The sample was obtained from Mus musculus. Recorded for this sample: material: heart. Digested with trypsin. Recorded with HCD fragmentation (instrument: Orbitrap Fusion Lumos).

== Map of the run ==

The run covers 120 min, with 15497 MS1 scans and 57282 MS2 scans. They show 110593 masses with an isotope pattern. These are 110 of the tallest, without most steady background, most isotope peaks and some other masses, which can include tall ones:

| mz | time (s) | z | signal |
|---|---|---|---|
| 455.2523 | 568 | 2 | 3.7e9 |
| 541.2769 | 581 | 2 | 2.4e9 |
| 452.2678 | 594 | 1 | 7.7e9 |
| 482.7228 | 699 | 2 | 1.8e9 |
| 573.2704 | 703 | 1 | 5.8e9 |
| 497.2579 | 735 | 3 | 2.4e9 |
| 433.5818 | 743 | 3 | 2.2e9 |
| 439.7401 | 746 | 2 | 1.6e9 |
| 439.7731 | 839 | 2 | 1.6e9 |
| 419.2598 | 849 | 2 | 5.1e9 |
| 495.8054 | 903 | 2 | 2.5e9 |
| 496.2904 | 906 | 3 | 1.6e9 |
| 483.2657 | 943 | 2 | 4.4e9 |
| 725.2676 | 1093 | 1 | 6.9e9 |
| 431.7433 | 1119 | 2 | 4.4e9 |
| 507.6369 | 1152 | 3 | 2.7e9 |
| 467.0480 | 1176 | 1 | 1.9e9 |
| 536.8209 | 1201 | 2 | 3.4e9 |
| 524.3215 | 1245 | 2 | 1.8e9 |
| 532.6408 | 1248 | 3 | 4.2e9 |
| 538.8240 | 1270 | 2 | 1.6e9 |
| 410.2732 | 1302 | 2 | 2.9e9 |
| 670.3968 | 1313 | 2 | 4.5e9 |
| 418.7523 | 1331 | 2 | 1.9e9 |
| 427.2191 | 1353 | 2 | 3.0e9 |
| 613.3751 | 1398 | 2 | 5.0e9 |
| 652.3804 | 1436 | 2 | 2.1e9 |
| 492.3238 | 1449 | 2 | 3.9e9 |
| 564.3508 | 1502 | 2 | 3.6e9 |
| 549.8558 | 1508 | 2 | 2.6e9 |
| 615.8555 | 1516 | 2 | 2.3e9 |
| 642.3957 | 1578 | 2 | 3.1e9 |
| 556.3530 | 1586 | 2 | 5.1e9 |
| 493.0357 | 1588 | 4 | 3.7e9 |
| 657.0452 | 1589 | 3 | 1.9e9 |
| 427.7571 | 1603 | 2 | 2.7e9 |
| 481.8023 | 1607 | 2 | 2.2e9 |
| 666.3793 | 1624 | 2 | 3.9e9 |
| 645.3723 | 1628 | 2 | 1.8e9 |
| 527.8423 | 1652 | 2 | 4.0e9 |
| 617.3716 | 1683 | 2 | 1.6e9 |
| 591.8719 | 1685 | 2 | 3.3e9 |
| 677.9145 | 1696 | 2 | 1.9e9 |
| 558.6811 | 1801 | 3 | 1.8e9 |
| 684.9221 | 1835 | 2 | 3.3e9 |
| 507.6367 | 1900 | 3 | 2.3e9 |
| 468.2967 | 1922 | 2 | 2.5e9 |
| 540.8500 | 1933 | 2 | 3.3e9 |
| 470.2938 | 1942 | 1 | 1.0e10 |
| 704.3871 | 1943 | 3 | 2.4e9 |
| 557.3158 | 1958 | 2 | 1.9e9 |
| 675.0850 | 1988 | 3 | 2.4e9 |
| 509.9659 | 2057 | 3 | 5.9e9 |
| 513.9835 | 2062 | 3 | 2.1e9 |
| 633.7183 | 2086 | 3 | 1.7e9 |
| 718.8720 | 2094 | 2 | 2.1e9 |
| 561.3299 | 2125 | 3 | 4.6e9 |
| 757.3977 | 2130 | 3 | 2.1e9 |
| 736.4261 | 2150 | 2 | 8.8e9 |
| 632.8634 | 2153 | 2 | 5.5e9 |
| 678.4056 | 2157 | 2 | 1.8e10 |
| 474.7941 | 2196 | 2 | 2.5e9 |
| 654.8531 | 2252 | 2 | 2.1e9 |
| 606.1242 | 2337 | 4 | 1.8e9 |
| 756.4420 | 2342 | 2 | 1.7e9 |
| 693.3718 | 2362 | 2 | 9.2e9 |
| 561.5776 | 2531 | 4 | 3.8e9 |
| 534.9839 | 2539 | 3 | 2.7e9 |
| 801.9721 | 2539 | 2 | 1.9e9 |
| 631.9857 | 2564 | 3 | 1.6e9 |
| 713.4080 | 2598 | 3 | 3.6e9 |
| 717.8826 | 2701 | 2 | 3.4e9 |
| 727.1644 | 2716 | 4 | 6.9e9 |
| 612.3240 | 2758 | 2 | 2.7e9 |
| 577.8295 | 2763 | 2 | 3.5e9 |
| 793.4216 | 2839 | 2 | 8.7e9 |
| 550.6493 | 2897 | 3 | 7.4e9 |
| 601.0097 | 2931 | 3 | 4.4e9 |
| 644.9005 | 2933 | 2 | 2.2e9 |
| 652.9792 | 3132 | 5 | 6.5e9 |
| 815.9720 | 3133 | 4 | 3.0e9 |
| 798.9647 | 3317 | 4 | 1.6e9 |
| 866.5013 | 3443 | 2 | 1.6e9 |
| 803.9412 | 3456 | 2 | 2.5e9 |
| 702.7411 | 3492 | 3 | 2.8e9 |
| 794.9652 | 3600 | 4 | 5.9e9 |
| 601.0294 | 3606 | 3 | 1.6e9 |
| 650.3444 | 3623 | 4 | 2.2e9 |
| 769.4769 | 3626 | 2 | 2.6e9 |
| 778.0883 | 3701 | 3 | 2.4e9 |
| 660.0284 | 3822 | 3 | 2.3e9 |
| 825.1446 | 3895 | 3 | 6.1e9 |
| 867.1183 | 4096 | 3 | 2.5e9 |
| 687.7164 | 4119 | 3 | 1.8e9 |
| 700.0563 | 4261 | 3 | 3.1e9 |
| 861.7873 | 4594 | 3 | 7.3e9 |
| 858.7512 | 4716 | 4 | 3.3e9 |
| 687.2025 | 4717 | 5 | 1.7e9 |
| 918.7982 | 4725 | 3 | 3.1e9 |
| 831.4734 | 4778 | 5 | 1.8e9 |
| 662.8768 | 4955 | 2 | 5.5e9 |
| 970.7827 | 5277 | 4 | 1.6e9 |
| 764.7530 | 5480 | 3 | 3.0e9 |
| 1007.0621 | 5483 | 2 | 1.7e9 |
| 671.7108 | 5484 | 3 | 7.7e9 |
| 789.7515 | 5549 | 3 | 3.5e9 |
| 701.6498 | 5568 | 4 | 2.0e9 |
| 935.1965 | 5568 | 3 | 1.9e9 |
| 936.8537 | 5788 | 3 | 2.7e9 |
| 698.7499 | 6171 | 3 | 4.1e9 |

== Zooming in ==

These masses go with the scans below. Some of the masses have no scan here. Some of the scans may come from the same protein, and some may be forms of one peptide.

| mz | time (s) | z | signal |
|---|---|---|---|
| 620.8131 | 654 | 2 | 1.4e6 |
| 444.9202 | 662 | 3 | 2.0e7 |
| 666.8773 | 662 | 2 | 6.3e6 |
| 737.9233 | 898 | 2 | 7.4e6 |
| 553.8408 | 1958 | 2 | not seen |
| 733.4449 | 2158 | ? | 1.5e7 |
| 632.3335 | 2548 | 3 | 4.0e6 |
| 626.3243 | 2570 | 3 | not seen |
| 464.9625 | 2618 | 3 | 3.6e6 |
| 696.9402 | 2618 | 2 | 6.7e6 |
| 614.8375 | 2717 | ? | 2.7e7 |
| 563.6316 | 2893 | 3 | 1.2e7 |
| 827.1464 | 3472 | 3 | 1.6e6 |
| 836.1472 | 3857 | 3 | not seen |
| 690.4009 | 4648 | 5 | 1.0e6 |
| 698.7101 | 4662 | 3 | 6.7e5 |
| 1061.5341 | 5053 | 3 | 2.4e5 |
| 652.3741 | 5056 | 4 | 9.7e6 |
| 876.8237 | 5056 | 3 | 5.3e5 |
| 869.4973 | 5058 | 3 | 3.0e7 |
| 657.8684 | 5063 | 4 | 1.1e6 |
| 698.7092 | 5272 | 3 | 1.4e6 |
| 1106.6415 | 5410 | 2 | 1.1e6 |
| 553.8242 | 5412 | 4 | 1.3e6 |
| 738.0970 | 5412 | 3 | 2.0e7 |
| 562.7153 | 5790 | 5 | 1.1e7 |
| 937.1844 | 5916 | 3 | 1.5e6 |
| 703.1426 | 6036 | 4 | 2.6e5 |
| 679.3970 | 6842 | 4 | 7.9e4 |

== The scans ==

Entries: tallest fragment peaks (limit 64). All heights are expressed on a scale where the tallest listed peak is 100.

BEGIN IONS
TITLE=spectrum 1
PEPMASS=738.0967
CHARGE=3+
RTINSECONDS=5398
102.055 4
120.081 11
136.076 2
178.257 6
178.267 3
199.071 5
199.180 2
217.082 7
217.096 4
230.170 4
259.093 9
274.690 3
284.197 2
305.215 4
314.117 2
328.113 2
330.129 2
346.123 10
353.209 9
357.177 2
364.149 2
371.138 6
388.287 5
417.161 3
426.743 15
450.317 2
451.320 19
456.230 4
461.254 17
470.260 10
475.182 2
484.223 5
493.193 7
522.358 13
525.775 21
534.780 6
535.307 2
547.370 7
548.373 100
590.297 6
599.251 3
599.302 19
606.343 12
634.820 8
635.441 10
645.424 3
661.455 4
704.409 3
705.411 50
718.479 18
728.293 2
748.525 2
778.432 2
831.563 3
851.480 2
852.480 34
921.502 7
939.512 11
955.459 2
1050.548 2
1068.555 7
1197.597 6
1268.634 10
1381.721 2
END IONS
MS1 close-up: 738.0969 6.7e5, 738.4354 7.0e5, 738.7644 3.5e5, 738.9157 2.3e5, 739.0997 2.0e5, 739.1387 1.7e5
Match: (+304.21)-TEAVFSEEALIGIPK(+304.21)
Reliability: 0.99
Alternative assignments: none
Peak labels:
102.055 immonium E
120.081 immonium F
199.071 int. SE-H2O
217.082 int. SE
259.093 int. EE
274.690 y2 2+
284.197 int. LIG
305.215 whole tag
328.113 int. SEE-H2O
330.129 int. EEA
346.123 int. SEE
364.149 int. FSE
417.161 int. SEEA
451.320 y1
493.193 int. FSEE
535.307 b2
548.373 y2
606.343 b3
661.455 y3
705.411 b4
718.479 y4
831.563 y5
852.480 b5
921.502 b6-H2O
939.512 b6
1050.548 b7-H2O
1068.555 b7
1197.597 b8
1268.634 b9
1381.721 b10

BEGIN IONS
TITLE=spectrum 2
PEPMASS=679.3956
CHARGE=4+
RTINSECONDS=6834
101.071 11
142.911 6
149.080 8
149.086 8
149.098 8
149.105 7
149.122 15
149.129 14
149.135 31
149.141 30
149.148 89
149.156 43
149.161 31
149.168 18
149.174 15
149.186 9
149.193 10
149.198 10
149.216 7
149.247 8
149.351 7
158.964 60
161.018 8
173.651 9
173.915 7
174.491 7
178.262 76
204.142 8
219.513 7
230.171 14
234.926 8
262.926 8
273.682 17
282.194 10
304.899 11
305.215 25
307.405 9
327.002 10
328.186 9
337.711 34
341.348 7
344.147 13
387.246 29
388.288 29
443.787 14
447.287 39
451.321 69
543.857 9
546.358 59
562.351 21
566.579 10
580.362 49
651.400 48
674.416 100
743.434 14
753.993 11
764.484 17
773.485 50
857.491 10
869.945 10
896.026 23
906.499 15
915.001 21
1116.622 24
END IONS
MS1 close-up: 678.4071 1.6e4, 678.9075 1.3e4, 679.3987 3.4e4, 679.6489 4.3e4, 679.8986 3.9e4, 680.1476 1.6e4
Match: (+304.21)-AAVQVLDDIEK(+304.21)C(+57.02)LAEK(+304.21)
Reliability: 0.99
Alternative assignments: none
Peak labels:
101.071 immonium Q
305.215 whole tag
328.186 int. VLD
344.147 int. LDD
447.287 b2
451.321 y1
546.358 b3
562.351 y2-H2O
580.362 y2
651.400 y3
674.416 b4
743.434 y7 2+
764.484 y4
773.485 b5
857.491 y9 2+
896.026 b11 2+
906.499 y5-H2O
915.001 y10 2+
1116.622 b8

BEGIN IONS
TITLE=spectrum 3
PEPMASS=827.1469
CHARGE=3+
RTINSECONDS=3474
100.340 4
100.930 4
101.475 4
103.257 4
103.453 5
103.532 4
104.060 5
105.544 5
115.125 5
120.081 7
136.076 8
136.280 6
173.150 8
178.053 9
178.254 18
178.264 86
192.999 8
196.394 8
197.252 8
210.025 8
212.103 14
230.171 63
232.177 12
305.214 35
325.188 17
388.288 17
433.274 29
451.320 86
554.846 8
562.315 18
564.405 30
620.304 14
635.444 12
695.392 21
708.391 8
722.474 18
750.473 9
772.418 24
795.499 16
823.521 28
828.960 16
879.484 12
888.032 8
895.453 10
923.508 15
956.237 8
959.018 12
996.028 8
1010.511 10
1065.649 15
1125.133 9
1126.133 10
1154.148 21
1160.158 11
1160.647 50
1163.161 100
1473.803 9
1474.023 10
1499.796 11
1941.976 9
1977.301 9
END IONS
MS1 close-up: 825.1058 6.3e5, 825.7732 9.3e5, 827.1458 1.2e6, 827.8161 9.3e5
Match: (+304.21)-QEFGESK(+304.21)EITSAIK(+304.21)
Reliability: 0.99
Alternative assignments: none
Peak labels:
120.081 immonium F
305.214 whole tag
433.274 b1
451.320 y1
562.315 b2
564.405 y2
635.444 y3
722.474 y4
772.418 b8 2+
823.521 y5
828.960 b9 2+
879.484 b10 2+
895.453 b5
1065.649 y7

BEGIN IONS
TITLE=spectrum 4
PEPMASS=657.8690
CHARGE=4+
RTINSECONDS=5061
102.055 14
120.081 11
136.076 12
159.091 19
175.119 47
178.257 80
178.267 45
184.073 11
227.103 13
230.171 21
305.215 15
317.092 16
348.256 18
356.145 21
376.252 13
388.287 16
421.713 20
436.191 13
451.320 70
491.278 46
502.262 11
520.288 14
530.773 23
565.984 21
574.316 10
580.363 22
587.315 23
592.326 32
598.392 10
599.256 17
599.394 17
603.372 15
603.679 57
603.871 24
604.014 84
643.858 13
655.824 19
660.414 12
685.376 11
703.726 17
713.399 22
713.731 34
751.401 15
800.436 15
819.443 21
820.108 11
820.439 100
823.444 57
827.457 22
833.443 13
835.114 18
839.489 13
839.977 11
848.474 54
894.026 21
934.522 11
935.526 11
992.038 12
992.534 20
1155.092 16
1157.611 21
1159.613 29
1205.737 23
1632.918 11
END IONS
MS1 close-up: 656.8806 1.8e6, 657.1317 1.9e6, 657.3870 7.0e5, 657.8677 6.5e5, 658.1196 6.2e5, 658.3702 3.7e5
Match: (+304.21)-ADTLDLPEELPGVK(+304.21)PFTR + a sodium ion in place of a proton (+21.982 Da) (site open)
Reliability: 0.90
Alternative assignments: none
Peak labels:
102.055 immonium E
120.081 immonium F
175.119 y1
305.215 whole tag
348.256 a1
376.252 b1
491.278 b2
520.288 y4
565.984 y12 3+
574.316 b3-H2O
592.326 b3
603.372 y8 2+
603.679 y13 3+
604.014 y13 3+ 13C
713.399 y16 3+
713.731 y16 3+ 13C
820.439 b5
848.474 y12 2+
1159.613 b8
1205.737 y8

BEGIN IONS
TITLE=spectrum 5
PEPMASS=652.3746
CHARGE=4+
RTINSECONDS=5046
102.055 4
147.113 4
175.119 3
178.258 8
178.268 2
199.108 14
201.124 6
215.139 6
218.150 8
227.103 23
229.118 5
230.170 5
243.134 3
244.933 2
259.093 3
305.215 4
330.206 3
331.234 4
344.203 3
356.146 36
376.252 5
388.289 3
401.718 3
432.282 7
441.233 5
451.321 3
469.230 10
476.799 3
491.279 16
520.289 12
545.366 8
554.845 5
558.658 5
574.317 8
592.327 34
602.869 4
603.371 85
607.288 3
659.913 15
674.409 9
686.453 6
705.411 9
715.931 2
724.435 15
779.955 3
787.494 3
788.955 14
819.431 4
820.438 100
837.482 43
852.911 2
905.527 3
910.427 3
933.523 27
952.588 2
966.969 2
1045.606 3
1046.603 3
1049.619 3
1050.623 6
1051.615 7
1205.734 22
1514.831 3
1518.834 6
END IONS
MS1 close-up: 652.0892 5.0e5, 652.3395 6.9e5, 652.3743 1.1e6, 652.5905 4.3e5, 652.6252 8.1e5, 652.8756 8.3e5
Compared with scan 4, this peptide measures about 21.98 Da lighter. The peaks in common include that scan's b1, b2, b3, b5, y1, y4, y8 and y8 2+. Shifted by that mass, divided by the ion's charge: that scan's y12 2+ to 837.482, y12 3+ to 558.658.
Match: (+304.21)-ADTLDLPEELPGVK(+304.21)PFTR
Reliability: 0.99
Alternative assignments: none
Peak labels:
102.055 immonium E
175.119 y1
199.108 int. PE-CO
201.124 int. LD-CO
215.139 int. TL
227.103 int. PE
229.118 int. LD
243.134 int. EL
259.093 int. EE
305.215 whole tag
356.146 int. PEE
376.252 b1
469.230 int. LPEE
476.799 y5 2+
491.279 b2
520.289 y4
554.845 y7 2+
558.658 y12 3+
574.317 b3-H2O
592.327 b3
603.371 y8 2+
659.913 y9 2+
686.453 int. PGVK(+304.21)
705.411 b4
724.435 y10 2+
779.955 y11-H2O 2+
788.955 y11 2+
820.438 b5
837.482 y12 2+
905.527 a6
933.523 b6
952.588 y5
1205.734 y8

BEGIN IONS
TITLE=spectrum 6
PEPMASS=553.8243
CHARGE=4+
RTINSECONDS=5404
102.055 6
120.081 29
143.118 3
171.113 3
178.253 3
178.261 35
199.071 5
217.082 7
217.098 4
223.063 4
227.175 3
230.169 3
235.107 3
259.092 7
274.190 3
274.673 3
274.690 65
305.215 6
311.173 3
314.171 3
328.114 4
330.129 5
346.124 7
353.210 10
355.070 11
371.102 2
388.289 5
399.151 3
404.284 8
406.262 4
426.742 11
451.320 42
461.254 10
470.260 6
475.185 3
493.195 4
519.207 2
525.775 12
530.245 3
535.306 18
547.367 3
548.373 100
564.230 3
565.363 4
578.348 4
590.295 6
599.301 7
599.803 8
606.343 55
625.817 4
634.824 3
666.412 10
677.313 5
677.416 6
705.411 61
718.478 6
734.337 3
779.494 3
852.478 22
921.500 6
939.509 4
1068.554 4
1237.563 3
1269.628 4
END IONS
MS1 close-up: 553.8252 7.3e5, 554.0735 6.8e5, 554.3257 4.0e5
The same neutral mass as scan 1, at another charge and at about the same time. Recurring here: scan 1's b4, b5, b6, b7, y1, y2, y2 2+ and y4.
Match: (+304.21)-TEAVFSEEALIGIPK(+304.21)
Reliability: 0.99
Alternative assignments: none
Peak labels:
102.055 immonium E
120.081 immonium F
143.118 int. AV-CO
171.113 int. AV
199.071 int. SE-H2O
217.082 int. SE
217.098 int. FS-H2O
227.175 int. LI
235.107 int. FS
259.092 int. EE
274.690 y2 2+
305.215 whole tag
314.171 int. EAL
328.114 int. SEE-H2O
330.129 int. EEA
346.124 int. SEE
406.262 b1
451.320 y1
493.195 int. FSEE
535.306 b2
548.373 y2
578.348 a3
606.343 b3
677.416 a4
705.411 b4
718.478 y4
852.478 b5
921.500 b6-H2O
939.509 b6
1068.554 b7

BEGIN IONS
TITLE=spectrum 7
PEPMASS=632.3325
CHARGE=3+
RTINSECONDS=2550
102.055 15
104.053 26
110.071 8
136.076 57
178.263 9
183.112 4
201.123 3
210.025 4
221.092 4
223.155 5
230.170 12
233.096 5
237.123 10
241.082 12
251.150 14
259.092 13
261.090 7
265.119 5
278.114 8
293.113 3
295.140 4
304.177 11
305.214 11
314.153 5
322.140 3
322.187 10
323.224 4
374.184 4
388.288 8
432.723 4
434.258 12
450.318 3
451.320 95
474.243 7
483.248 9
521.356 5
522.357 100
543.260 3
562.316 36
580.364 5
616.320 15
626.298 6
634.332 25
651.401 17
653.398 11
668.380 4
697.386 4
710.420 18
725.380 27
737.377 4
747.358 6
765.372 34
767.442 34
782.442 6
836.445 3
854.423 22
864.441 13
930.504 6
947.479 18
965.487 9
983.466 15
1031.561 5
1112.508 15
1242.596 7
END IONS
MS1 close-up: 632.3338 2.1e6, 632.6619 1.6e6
Match: HLAPGGTMVTYGGMAK(+304.21)
Reliability: 0.99
Alternative assignments: none
Peak labels:
104.053 immonium M
110.071 immonium H
136.076 immonium Y
183.112 int. VT-H2O
201.123 int. VT
221.092 int. YG
223.155 a2
233.096 int. TM
237.123 int. TY-CO
251.150 b2
265.119 int. TY
278.114 int. YGG
304.177 b3-H2O
305.214 whole tag
322.140 int. TYG
322.187 b3
374.184 b8-H2O 2+
432.723 b9 2+
451.320 y1
474.243 b10-H2O 2+
483.248 b10 2+
522.357 y2
543.260 int. PGGTMV
616.320 b7-H2O
634.332 b7
653.398 y3
710.420 y4
737.377 a8
747.358 b8-H2O
765.372 b8
767.442 y5
836.445 a9
864.441 b9
930.504 y6
947.479 b10-H2O
965.487 b10
1031.561 y7
1242.596 b13

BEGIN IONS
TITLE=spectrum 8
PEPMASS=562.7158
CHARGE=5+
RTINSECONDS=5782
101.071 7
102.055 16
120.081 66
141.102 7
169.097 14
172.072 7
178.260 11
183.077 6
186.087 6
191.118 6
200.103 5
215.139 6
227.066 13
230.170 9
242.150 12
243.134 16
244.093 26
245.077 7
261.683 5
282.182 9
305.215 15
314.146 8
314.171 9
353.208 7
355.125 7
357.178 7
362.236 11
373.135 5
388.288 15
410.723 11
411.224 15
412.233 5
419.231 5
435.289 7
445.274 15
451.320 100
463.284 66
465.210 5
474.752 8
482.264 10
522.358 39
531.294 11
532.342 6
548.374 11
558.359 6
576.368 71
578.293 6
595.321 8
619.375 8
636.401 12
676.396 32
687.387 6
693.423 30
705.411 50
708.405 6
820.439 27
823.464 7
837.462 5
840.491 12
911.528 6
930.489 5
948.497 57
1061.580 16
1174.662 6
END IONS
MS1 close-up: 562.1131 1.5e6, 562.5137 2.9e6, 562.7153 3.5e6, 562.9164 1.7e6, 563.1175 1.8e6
Match: (+304.21)-GTLEDQIIQANPALEAFGNAK(+304.21) isolated at M+1
Reliability: 0.70
Alternative assignments: (+304.21)-GTLEDQIISANPLLEAFGNAK(+304.21), probability 0.20
Another sequence also explains some of the peaks.
Peak labels (top candidate):
101.071 immonium Q
102.055 immonium E
120.081 immonium F
141.102 int. PA-CO
169.097 int. PA
172.072 int. GN
186.087 int. AN
200.103 int. QA
215.139 int. TL
227.066 int. ED-H2O
242.150 int. QI
243.134 int. LE
244.093 int. DQ
245.077 int. ED
261.683 y2 2+
282.182 int. PAL
305.215 whole tag
314.146 int. QAN
314.171 int. ALE
355.125 int. EDQ-H2O
357.178 int. DQI
362.236 b1
373.135 int. EDQ
411.224 int. PALE
412.233 y5-NH3 2+
435.289 a2
445.274 b2-H2O
451.320 y1
463.284 b2
482.264 int. PALEA
522.358 y2
548.374 a3
558.359 b3-H2O
576.368 b3
619.375 y3-NH3
636.401 y3
676.396 y4-NH3
693.423 y4
705.411 b4
820.439 b5
823.464 y5-NH3
840.491 y5
911.528 y6
930.489 b6-H2O
948.497 b6
1061.580 b7
1174.662 b8

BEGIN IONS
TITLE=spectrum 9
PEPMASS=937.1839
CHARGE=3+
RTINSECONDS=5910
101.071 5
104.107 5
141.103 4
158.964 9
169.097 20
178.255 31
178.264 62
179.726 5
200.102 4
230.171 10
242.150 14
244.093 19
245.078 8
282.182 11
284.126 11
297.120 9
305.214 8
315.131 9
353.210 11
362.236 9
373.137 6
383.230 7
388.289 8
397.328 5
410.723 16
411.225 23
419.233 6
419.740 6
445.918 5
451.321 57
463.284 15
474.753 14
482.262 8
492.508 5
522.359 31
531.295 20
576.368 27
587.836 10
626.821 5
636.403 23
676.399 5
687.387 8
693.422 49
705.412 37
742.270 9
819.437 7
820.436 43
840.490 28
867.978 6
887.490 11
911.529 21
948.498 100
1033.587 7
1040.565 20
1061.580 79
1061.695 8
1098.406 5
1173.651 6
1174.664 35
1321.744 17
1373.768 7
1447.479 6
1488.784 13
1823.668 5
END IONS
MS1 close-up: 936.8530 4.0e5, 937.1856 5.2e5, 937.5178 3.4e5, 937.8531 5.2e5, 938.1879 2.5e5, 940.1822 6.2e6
Match: (+304.21)-GTLEDQIIQANPALEAFGNAK(+304.21) isolated at M+1
Reliability: 0.90
Alternative assignments: none
Peak labels:
101.071 immonium Q
141.103 int. PA-CO
169.097 int. PA
200.102 int. QA
242.150 int. QI
244.093 int. DQ
245.078 int. ED
282.182 int. PAL
305.214 whole tag
362.236 b1
373.137 int. EDQ
411.225 int. PALE
451.321 y1
463.284 b2
482.262 int. PALEA
522.359 y2
576.368 b3
636.403 y3
676.399 y4-NH3
693.422 y4
705.412 b4
820.436 b5
840.490 y5
911.529 y6
948.498 b6
1033.587 a7
1040.565 y7
1061.580 b7
1174.664 b8
1321.744 y10
1373.768 b10

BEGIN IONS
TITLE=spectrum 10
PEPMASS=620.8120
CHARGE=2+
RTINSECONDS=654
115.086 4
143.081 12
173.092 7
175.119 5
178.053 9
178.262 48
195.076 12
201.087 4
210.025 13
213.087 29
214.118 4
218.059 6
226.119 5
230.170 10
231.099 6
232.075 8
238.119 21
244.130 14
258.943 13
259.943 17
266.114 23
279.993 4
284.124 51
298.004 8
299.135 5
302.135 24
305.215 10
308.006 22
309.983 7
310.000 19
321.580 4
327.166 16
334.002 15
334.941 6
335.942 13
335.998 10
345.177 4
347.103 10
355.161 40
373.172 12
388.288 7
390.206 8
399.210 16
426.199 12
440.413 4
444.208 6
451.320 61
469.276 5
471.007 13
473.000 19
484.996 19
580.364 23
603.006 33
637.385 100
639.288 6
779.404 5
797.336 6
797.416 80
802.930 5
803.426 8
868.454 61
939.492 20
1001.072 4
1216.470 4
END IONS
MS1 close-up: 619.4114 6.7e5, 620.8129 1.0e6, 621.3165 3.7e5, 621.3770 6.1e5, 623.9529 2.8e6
Match: ETAAAC(+57.02)GEK(+304.21)
Reliability: 0.99
Alternative assignments: none
Peak labels:
115.086 int. AA-CO
143.081 int. AA
173.092 int. TA
213.087 b2-H2O
214.118 int. AAA
218.059 int. C(+57.02)G
226.119 int. TAA-H2O
231.099 b2
232.075 int. AC(+57.02)
244.130 int. TAA
284.124 b3-H2O
302.135 b3
305.215 whole tag
345.177 a4
347.103 int. C(+57.02)GE
355.161 b4-H2O
373.172 b4
390.206 y4-H2O 2+
399.210 y4 2+
426.199 b5-H2O
444.208 b5
451.320 y1
580.364 y2
637.385 y3
779.404 y4-H2O
797.416 y4
868.454 y5
939.492 y6

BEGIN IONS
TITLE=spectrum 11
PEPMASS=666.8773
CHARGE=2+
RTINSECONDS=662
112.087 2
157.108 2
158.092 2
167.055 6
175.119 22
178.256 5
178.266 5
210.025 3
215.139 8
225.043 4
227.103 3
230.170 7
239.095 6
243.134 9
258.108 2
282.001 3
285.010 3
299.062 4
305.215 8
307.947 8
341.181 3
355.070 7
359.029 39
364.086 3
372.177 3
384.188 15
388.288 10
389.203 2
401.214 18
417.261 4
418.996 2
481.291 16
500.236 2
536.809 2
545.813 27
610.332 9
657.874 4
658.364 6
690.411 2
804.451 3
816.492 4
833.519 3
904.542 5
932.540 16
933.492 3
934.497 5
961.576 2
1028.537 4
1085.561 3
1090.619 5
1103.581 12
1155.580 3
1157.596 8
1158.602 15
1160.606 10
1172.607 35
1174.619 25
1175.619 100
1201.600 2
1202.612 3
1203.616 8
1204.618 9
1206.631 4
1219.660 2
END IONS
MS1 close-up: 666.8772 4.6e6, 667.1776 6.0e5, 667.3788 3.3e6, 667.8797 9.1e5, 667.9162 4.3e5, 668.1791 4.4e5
Match: LEEQK(+304.21)PER
Reliability: 0.99
Alternative assignments: none
Peak labels:
112.087 immonium R-NH3
157.108 y1-H2O
158.092 y1-NH3
175.119 y1
215.139 a2
243.134 b2
305.215 whole tag
372.177 b3
384.188 y3-NH3
401.214 y3
417.261 y4 2+
481.291 y5 2+
500.236 b4
536.809 y6-H2O 2+
545.813 y6 2+
610.332 y7 2+
657.874 prec-H2O 2+
658.364 prec-NH3 2+
690.411 int. EQK(+304.21)
816.492 y4-NH3
833.519 y4
904.542 a5
932.540 b5
961.576 y5
1090.619 y6
1219.660 y7

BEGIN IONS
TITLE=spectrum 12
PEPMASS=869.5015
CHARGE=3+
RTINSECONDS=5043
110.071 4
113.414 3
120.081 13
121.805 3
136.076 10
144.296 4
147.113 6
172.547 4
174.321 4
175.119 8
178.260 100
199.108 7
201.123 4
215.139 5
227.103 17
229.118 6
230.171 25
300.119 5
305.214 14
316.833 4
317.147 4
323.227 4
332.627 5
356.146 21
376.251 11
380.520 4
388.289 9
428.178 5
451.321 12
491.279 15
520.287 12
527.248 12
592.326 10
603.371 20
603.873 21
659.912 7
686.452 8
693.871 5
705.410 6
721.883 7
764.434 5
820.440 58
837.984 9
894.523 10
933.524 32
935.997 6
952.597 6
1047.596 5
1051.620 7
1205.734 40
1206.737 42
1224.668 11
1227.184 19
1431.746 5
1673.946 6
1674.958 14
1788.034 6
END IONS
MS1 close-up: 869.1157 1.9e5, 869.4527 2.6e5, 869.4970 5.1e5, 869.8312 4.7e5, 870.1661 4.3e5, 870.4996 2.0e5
The same neutral mass as scan 5, at another charge and at about the same time. Shared peaks include that scan's b5, b6, y1, y4, y5, y8, y8 2+ and y9 2+.
Match: (+304.21)-ADTLDLPEELPGVK(+304.21)PFTR
Reliability: 0.90
Alternative assignments: none
Peak labels:
120.081 immonium F
175.119 y1
305.214 whole tag
356.146 int. PEE
376.251 b1
491.279 b2
520.287 y4
592.326 b3
603.371 y8 2+
603.873 y8 2+ 13C
659.912 y9 2+
686.452 int. PGVK(+304.21)
705.410 b4
820.440 b5
933.524 b6
952.597 y5
1205.734 y8
1206.737 y8 13C
1673.946 y12

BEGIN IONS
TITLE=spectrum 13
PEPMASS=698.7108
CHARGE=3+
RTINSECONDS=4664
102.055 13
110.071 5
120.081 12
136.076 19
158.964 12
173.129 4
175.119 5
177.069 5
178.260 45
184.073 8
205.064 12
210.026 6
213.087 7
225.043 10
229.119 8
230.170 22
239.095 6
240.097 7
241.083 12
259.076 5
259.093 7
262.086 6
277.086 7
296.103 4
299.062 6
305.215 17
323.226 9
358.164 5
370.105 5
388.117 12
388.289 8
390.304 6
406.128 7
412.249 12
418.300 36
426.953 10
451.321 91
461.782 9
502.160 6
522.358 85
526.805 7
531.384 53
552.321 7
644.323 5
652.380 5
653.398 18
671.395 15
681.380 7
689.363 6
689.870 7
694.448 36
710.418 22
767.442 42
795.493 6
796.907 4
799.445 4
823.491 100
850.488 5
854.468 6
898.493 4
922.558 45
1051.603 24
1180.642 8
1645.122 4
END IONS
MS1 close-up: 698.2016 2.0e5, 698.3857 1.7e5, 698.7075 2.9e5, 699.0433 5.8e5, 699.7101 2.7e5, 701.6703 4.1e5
Match: (+304.21)-LIYEVEEM(+15.99)GGMAK(+304.21)
Reliability: 0.99
Alternative assignments: none
Peak labels:
102.055 immonium E
136.076 immonium Y
177.069 int. M(+15.99)G-CO
205.064 int. M(+15.99)G
229.119 int. EV
241.083 int. EE-H2O
259.076 int. EM(+15.99)-H2O
259.093 int. EE
262.086 int. M(+15.99)GG
277.086 int. EM(+15.99)
305.215 whole tag
358.164 int. EVE
388.117 int. EEM(+15.99)-H2O
390.304 a1
406.128 int. EEM(+15.99)
418.300 b1
451.321 y1
522.358 y2
531.384 b2
653.398 y3
694.448 b3
710.418 y4
767.442 y5
795.493 a4
823.491 b4
922.558 b5
1051.603 b6
1180.642 b7

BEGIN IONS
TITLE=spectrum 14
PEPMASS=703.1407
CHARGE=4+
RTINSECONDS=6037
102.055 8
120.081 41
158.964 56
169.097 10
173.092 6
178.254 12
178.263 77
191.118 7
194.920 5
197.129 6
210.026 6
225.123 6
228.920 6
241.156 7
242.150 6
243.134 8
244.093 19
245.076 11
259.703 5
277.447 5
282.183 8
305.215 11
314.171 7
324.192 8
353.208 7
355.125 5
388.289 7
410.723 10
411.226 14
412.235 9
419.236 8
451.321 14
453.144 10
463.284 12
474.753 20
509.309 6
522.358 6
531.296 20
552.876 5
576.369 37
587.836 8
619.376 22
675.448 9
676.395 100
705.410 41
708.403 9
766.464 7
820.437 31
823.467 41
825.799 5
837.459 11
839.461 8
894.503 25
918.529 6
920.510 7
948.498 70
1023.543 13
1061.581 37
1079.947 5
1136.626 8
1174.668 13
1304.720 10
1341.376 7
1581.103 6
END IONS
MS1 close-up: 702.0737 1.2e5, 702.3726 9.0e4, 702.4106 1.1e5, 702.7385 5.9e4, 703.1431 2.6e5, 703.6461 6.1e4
Match: (+304.21)-GTLEDQIIQANPALEAFGNAK(+304.21) isolated at M+1
Reliability: 0.65
Alternative assignments: (+304.21)-GTLEDQIISANPLLEAFGNAK(+304.21), probability 0.25
Another sequence also explains some of the peaks.
Peak labels (top candidate):
102.055 immonium E
120.081 immonium F
169.097 int. PA
225.123 int. LE-H2O
242.150 int. QI
243.134 int. LE
244.093 int. DQ
245.076 int. ED
282.183 int. PAL
305.215 whole tag
314.171 int. ALE
411.226 int. PALE
412.235 y5-NH3 2+
451.321 y1
463.284 b2
522.358 y2
576.369 b3
619.376 y3-NH3
676.395 y4-NH3
705.410 b4
820.437 b5
823.467 y5-NH3
894.503 y6-NH3
948.498 b6
1023.543 y7-NH3
1061.581 b7
1136.626 y8-NH3
1174.668 b8
1304.720 y10-NH3

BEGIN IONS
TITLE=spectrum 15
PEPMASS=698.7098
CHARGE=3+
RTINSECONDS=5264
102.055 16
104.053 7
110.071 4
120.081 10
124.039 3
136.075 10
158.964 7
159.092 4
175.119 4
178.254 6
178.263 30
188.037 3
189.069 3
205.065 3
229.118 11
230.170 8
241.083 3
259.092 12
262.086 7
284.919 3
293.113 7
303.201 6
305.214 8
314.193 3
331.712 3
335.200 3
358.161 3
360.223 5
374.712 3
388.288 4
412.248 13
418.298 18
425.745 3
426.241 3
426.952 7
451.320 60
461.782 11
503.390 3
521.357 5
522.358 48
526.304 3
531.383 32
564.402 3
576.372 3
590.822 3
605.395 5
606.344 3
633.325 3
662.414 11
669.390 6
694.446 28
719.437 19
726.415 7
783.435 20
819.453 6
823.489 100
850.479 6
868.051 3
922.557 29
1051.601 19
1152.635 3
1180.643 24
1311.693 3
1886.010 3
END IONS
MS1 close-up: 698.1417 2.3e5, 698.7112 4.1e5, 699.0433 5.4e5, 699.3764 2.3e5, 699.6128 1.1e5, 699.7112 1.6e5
Same precursor as scan 13, but 10 min later. A modification may sit on another residue here, which would move the fragments between the two sites. The peaks in common include scan 13's b2, b3, b4, b5, b6, b7, y1 and y2.
Match: (+304.21)-LIYEVEEMGGM(+15.99)AK(+304.21)
Reliability: 0.99
Alternative assignments: none
Peak labels:
102.055 immonium E
104.053 immonium M
136.075 immonium Y
189.069 int. MG
205.065 int. GM(+15.99)
229.118 int. EV
241.083 int. EE-H2O
259.092 int. EE
262.086 int. GGM(+15.99)
293.113 int. YE
303.201 y3-CH4SO 2+
305.214 whole tag
335.200 y3 2+
358.161 int. EVE
418.298 b1
451.320 y1
503.390 a2
522.358 y2
531.383 b2
605.395 y3-CH4SO
662.414 y4-CH4SO
669.390 y3
694.446 b3
719.437 y5-CH4SO
726.415 y4
783.435 y5
823.489 b4
850.479 y6-CH4SO
922.557 b5
1051.601 b6
1180.643 b7
1311.693 b8

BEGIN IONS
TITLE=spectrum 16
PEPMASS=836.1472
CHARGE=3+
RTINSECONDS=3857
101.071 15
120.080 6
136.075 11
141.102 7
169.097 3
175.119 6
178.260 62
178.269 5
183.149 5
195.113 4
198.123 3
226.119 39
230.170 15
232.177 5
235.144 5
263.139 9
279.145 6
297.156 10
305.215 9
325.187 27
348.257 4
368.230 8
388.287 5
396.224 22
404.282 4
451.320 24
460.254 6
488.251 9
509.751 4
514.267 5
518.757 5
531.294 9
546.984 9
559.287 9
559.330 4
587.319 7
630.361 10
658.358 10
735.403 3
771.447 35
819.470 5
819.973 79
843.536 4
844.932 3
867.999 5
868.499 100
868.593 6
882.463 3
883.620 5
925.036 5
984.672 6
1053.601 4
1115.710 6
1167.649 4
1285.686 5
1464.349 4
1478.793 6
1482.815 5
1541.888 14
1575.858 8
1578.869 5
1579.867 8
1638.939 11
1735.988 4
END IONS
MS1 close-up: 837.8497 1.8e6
Match: APQVYVLPPPAEEMTK(+304.21)K(+304.21)
Reliability: 0.99
Alternative assignments: none
Peak labels:
101.071 immonium Q
136.075 immonium Y
141.102 a2
169.097 b2
195.113 int. PP
198.123 int. PQ-CO
226.119 int. PQ
235.144 int. VY-CO
263.139 int. VY
279.145 b3-H2O
297.156 b3
305.215 whole tag
325.187 int. PQV
368.230 a4
396.224 b4
451.320 y1
488.251 int. PQVY
531.294 a5
559.287 b5
587.319 int. PQVYV
630.361 a6
658.358 b6
771.447 b7
819.973 y9 2+
868.499 b8
883.620 y2
925.036 y11 2+
984.672 y3
1115.710 y4
1541.888 y8
1638.939 y9
1735.988 y10

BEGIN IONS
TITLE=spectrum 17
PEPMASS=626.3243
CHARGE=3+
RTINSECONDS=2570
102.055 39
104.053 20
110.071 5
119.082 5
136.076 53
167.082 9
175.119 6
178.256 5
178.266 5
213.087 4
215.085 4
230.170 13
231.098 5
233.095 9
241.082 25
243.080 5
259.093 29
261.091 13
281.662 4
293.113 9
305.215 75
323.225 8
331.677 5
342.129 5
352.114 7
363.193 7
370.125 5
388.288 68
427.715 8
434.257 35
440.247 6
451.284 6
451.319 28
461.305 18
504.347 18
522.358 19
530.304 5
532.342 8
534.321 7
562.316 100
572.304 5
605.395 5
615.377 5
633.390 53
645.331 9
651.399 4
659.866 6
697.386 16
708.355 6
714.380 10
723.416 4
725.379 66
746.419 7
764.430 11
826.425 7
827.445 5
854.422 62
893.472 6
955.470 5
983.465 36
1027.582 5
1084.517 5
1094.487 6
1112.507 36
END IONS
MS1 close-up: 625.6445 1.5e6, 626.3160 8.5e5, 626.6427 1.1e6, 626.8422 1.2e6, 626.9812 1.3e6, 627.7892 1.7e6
Match: (+304.21)-EQYEEEQEGK(+304.21)
Reliability: 0.90
Alternative assignments: none
Peak labels:
102.055 immonium E
136.076 immonium Y
231.098 int. EE-CO
241.082 int. EE-H2O
259.093 int. EE
293.113 int. YE
305.215 whole tag
434.257 b1
451.319 y1
534.321 a2
562.316 b2
697.386 a3
708.355 b3-NH3
725.379 b3
826.425 a4
854.422 b4
955.470 a5
983.465 b5
1084.517 a6
1094.487 b6-H2O
1112.507 b6

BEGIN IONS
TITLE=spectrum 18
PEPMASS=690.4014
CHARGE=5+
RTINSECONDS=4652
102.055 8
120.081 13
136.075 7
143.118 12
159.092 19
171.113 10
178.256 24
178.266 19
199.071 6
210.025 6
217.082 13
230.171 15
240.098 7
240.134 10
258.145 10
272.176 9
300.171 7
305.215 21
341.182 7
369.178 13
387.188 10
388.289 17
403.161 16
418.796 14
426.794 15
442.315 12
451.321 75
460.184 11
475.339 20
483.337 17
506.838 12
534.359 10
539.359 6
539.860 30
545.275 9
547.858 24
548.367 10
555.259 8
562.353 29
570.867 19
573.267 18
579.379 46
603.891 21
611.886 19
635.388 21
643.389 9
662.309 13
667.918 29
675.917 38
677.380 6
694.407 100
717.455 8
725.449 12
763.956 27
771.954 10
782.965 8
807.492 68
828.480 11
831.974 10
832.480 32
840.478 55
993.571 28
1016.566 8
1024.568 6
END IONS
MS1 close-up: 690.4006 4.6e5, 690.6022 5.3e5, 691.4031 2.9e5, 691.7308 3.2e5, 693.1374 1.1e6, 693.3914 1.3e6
Match: no confident match

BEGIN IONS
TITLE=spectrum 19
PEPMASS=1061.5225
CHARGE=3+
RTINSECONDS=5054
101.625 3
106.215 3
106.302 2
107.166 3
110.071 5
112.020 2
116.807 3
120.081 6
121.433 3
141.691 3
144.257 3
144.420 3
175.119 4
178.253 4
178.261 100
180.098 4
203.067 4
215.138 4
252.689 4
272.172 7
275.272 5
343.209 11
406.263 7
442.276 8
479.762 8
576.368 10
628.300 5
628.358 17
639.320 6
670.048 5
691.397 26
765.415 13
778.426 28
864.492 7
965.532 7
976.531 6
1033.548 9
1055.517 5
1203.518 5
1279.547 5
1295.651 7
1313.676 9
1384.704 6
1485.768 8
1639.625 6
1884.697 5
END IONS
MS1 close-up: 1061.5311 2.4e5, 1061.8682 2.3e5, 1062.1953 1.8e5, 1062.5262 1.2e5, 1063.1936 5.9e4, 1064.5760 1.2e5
Match: (+304.21)-TGLDSPTGFDSSDITANSFTVHWVAPR
Reliability: 0.90
Alternative assignments: none
Peak labels:
110.071 immonium H
120.081 immonium F
175.119 y1
203.067 int. DS
215.138 int. IT
272.172 y2
343.209 y3
406.263 b1
442.276 y4
576.368 b3
628.358 y5
691.397 b4
765.415 y6
778.426 b5
864.492 y7
965.532 y8
976.531 b7
1033.548 b8
1055.517 prec-H2O 3+
1295.651 b10
1313.676 y11
1384.704 y12
1485.768 y13

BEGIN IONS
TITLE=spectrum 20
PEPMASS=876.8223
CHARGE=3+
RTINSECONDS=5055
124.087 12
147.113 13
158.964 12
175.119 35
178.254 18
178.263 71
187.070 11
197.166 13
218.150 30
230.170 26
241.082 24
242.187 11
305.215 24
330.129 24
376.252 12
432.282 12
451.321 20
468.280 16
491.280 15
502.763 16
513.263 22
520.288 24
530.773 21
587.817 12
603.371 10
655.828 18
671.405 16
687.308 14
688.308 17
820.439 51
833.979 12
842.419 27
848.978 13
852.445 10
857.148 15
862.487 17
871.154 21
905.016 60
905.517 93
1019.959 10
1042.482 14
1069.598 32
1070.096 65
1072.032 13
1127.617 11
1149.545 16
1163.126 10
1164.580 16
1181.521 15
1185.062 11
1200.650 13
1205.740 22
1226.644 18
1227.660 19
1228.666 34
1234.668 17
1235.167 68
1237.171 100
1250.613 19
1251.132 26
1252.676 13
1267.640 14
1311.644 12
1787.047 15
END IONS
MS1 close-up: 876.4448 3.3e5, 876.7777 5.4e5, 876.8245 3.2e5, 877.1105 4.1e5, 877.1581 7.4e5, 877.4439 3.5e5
Match: (+304.21)-ADTLDLPEELPGVK(+304.21)PFTR + a sodium ion in place of a proton (+21.982 Da) (site open)
Reliability: 0.40
Alternative assignments: none
Peak labels:
175.119 y1
305.215 whole tag
376.252 b1
491.280 b2
520.288 y4
603.371 y8 2+
820.439 b5
871.154 prec-NH3 3+
905.016 y13 2+
905.517 y13 2+ 13C
1069.598 y16 2+
1070.096 y16 2+ 13C
1205.740 y8

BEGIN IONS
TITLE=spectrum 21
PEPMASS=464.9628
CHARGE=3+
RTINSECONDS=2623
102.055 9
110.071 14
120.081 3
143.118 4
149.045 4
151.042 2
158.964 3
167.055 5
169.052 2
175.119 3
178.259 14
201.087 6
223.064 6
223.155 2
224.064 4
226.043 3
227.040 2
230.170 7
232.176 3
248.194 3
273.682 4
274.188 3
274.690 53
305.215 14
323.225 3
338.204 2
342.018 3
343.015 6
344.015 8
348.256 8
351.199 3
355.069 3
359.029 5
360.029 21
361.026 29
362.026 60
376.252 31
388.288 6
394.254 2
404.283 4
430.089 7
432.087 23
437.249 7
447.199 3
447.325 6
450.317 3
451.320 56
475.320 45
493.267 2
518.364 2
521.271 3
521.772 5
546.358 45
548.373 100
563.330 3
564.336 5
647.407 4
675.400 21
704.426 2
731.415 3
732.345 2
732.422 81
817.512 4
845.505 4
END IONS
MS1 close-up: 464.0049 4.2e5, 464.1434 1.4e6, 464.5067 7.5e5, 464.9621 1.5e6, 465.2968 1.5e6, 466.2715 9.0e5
Match: (+304.21)-AVAEGIPK(+304.21)
Reliability: 0.99
Alternative assignments: none
Peak labels:
102.055 immonium E
201.087 int. AE
274.690 y2 2+
305.215 whole tag
348.256 a1
376.252 b1
447.325 a2
451.320 y1
475.320 b2
518.364 a3
546.358 b3
548.373 y2
647.407 a4
675.400 b4
704.426 a5
732.422 b5
817.512 a6
845.505 b6

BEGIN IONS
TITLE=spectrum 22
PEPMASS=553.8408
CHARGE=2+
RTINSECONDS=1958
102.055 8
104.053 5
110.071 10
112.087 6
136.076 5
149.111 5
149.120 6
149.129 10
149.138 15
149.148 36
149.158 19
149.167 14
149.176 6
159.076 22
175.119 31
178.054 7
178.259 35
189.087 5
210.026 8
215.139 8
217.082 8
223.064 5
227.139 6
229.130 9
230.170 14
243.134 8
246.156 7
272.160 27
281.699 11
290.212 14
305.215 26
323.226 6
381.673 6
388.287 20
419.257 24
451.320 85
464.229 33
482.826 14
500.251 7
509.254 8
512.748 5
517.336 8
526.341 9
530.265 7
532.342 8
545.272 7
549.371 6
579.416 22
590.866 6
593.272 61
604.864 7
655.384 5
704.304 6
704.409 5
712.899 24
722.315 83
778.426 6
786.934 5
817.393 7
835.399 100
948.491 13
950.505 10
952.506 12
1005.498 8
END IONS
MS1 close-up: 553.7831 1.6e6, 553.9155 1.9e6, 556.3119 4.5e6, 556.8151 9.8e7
Match: unassigned

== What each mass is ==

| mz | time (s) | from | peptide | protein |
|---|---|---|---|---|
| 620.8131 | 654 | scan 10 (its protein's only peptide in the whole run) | ETAAAC(+57.02)GEK(+304.21) | Tsn (rests on one peptide) |
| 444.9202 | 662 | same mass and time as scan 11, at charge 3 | LEEQK(+304.21)PER | Tpt1 |
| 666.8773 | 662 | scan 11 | LEEQK(+304.21)PER | Tpt1 |
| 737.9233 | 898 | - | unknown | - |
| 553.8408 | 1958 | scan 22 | unknown | - |
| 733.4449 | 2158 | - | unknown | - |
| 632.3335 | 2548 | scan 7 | HLAPGGTMVTYGGMAK(+304.21) | Mecr |
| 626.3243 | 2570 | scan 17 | (+304.21)-EQYEEEQEGK(+304.21) | Myh8 (or a close relative) |
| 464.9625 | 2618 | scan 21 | (+304.21)-AVAEGIPK(+304.21) | Mmut |
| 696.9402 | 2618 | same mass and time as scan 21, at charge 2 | (+304.21)-AVAEGIPK(+304.21) | Mmut |
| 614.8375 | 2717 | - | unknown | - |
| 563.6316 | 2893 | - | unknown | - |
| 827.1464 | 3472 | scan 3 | (+304.21)-QEFGESK(+304.21)EITSAIK(+304.21) | Mmut |
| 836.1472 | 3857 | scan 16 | APQVYVLPPPAEEMTK(+304.21)K(+304.21) | Ig-like domain-containing protein (Q9D8L4) |
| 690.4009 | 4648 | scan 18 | unknown | - |
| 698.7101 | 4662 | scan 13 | (+304.21)-LIYEVEEM(+15.99)GGMAK(+304.21) | Mmut |
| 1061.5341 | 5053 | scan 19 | (+304.21)-TGLDSPTGFDSSDITANSFTVHWVAPR | Fn1 |
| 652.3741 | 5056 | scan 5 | (+304.21)-ADTLDLPEELPGVK(+304.21)PFTR | Mmut |
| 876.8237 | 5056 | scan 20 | (+304.21)-ADTLDLPEELPGVK(+304.21)PFTR with a sodium ion in place of a proton (+21.982 Da) (unlocalised) (only a guess) | Mmut, if the peptide is right |
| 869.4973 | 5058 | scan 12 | (+304.21)-ADTLDLPEELPGVK(+304.21)PFTR | Mmut |
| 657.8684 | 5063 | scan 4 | (+304.21)-ADTLDLPEELPGVK(+304.21)PFTR with a sodium ion in place of a proton (+21.982 Da); the site is not settled | Mmut |
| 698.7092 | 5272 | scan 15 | (+304.21)-LIYEVEEMGGM(+15.99)AK(+304.21) | Mmut |
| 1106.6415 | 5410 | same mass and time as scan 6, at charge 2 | (+304.21)-TEAVFSEEALIGIPK(+304.21) | Mecr |
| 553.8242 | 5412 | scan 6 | (+304.21)-TEAVFSEEALIGIPK(+304.21) | Mecr |
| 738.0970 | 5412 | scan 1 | (+304.21)-TEAVFSEEALIGIPK(+304.21) | Mecr |
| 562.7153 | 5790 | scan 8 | (+304.21)-GTLEDQIIQANPALEAFGNAK(+304.21) isolated at M+1 (uncertain) | Myh6 (or a close relative), if the peptide is right |
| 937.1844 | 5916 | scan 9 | (+304.21)-GTLEDQIIQANPALEAFGNAK(+304.21) isolated at M+1 | Myh6 (or a close relative) |
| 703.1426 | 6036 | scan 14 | (+304.21)-GTLEDQIIQANPALEAFGNAK(+304.21) isolated at M+1 (uncertain) | Myh6 (or a close relative), if the peptide is right |
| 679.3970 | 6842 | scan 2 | (+304.21)-AAVQVLDDIEK(+304.21)C(+57.02)LAEK(+304.21) | Mmut |

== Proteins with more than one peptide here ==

- Scans 1, 6 and 7: 2 peptides of Enoyl-[acyl-carrier-protein] reductase, mitochondrial (Mecr, Q9DCS3). These scans cover residues 140-154 and 275-290 of its 373 residues.
- Scans 2, 3, 4, 5, 12, 13, 15 and 21: 5 peptides of Methylmalonyl-CoA mutase, mitochondrial (Mmut, P16332). These scans cover residues 74-91, 443-463, 587-600 and 729-744 of its 748 residues. Scan 20 may belong here too.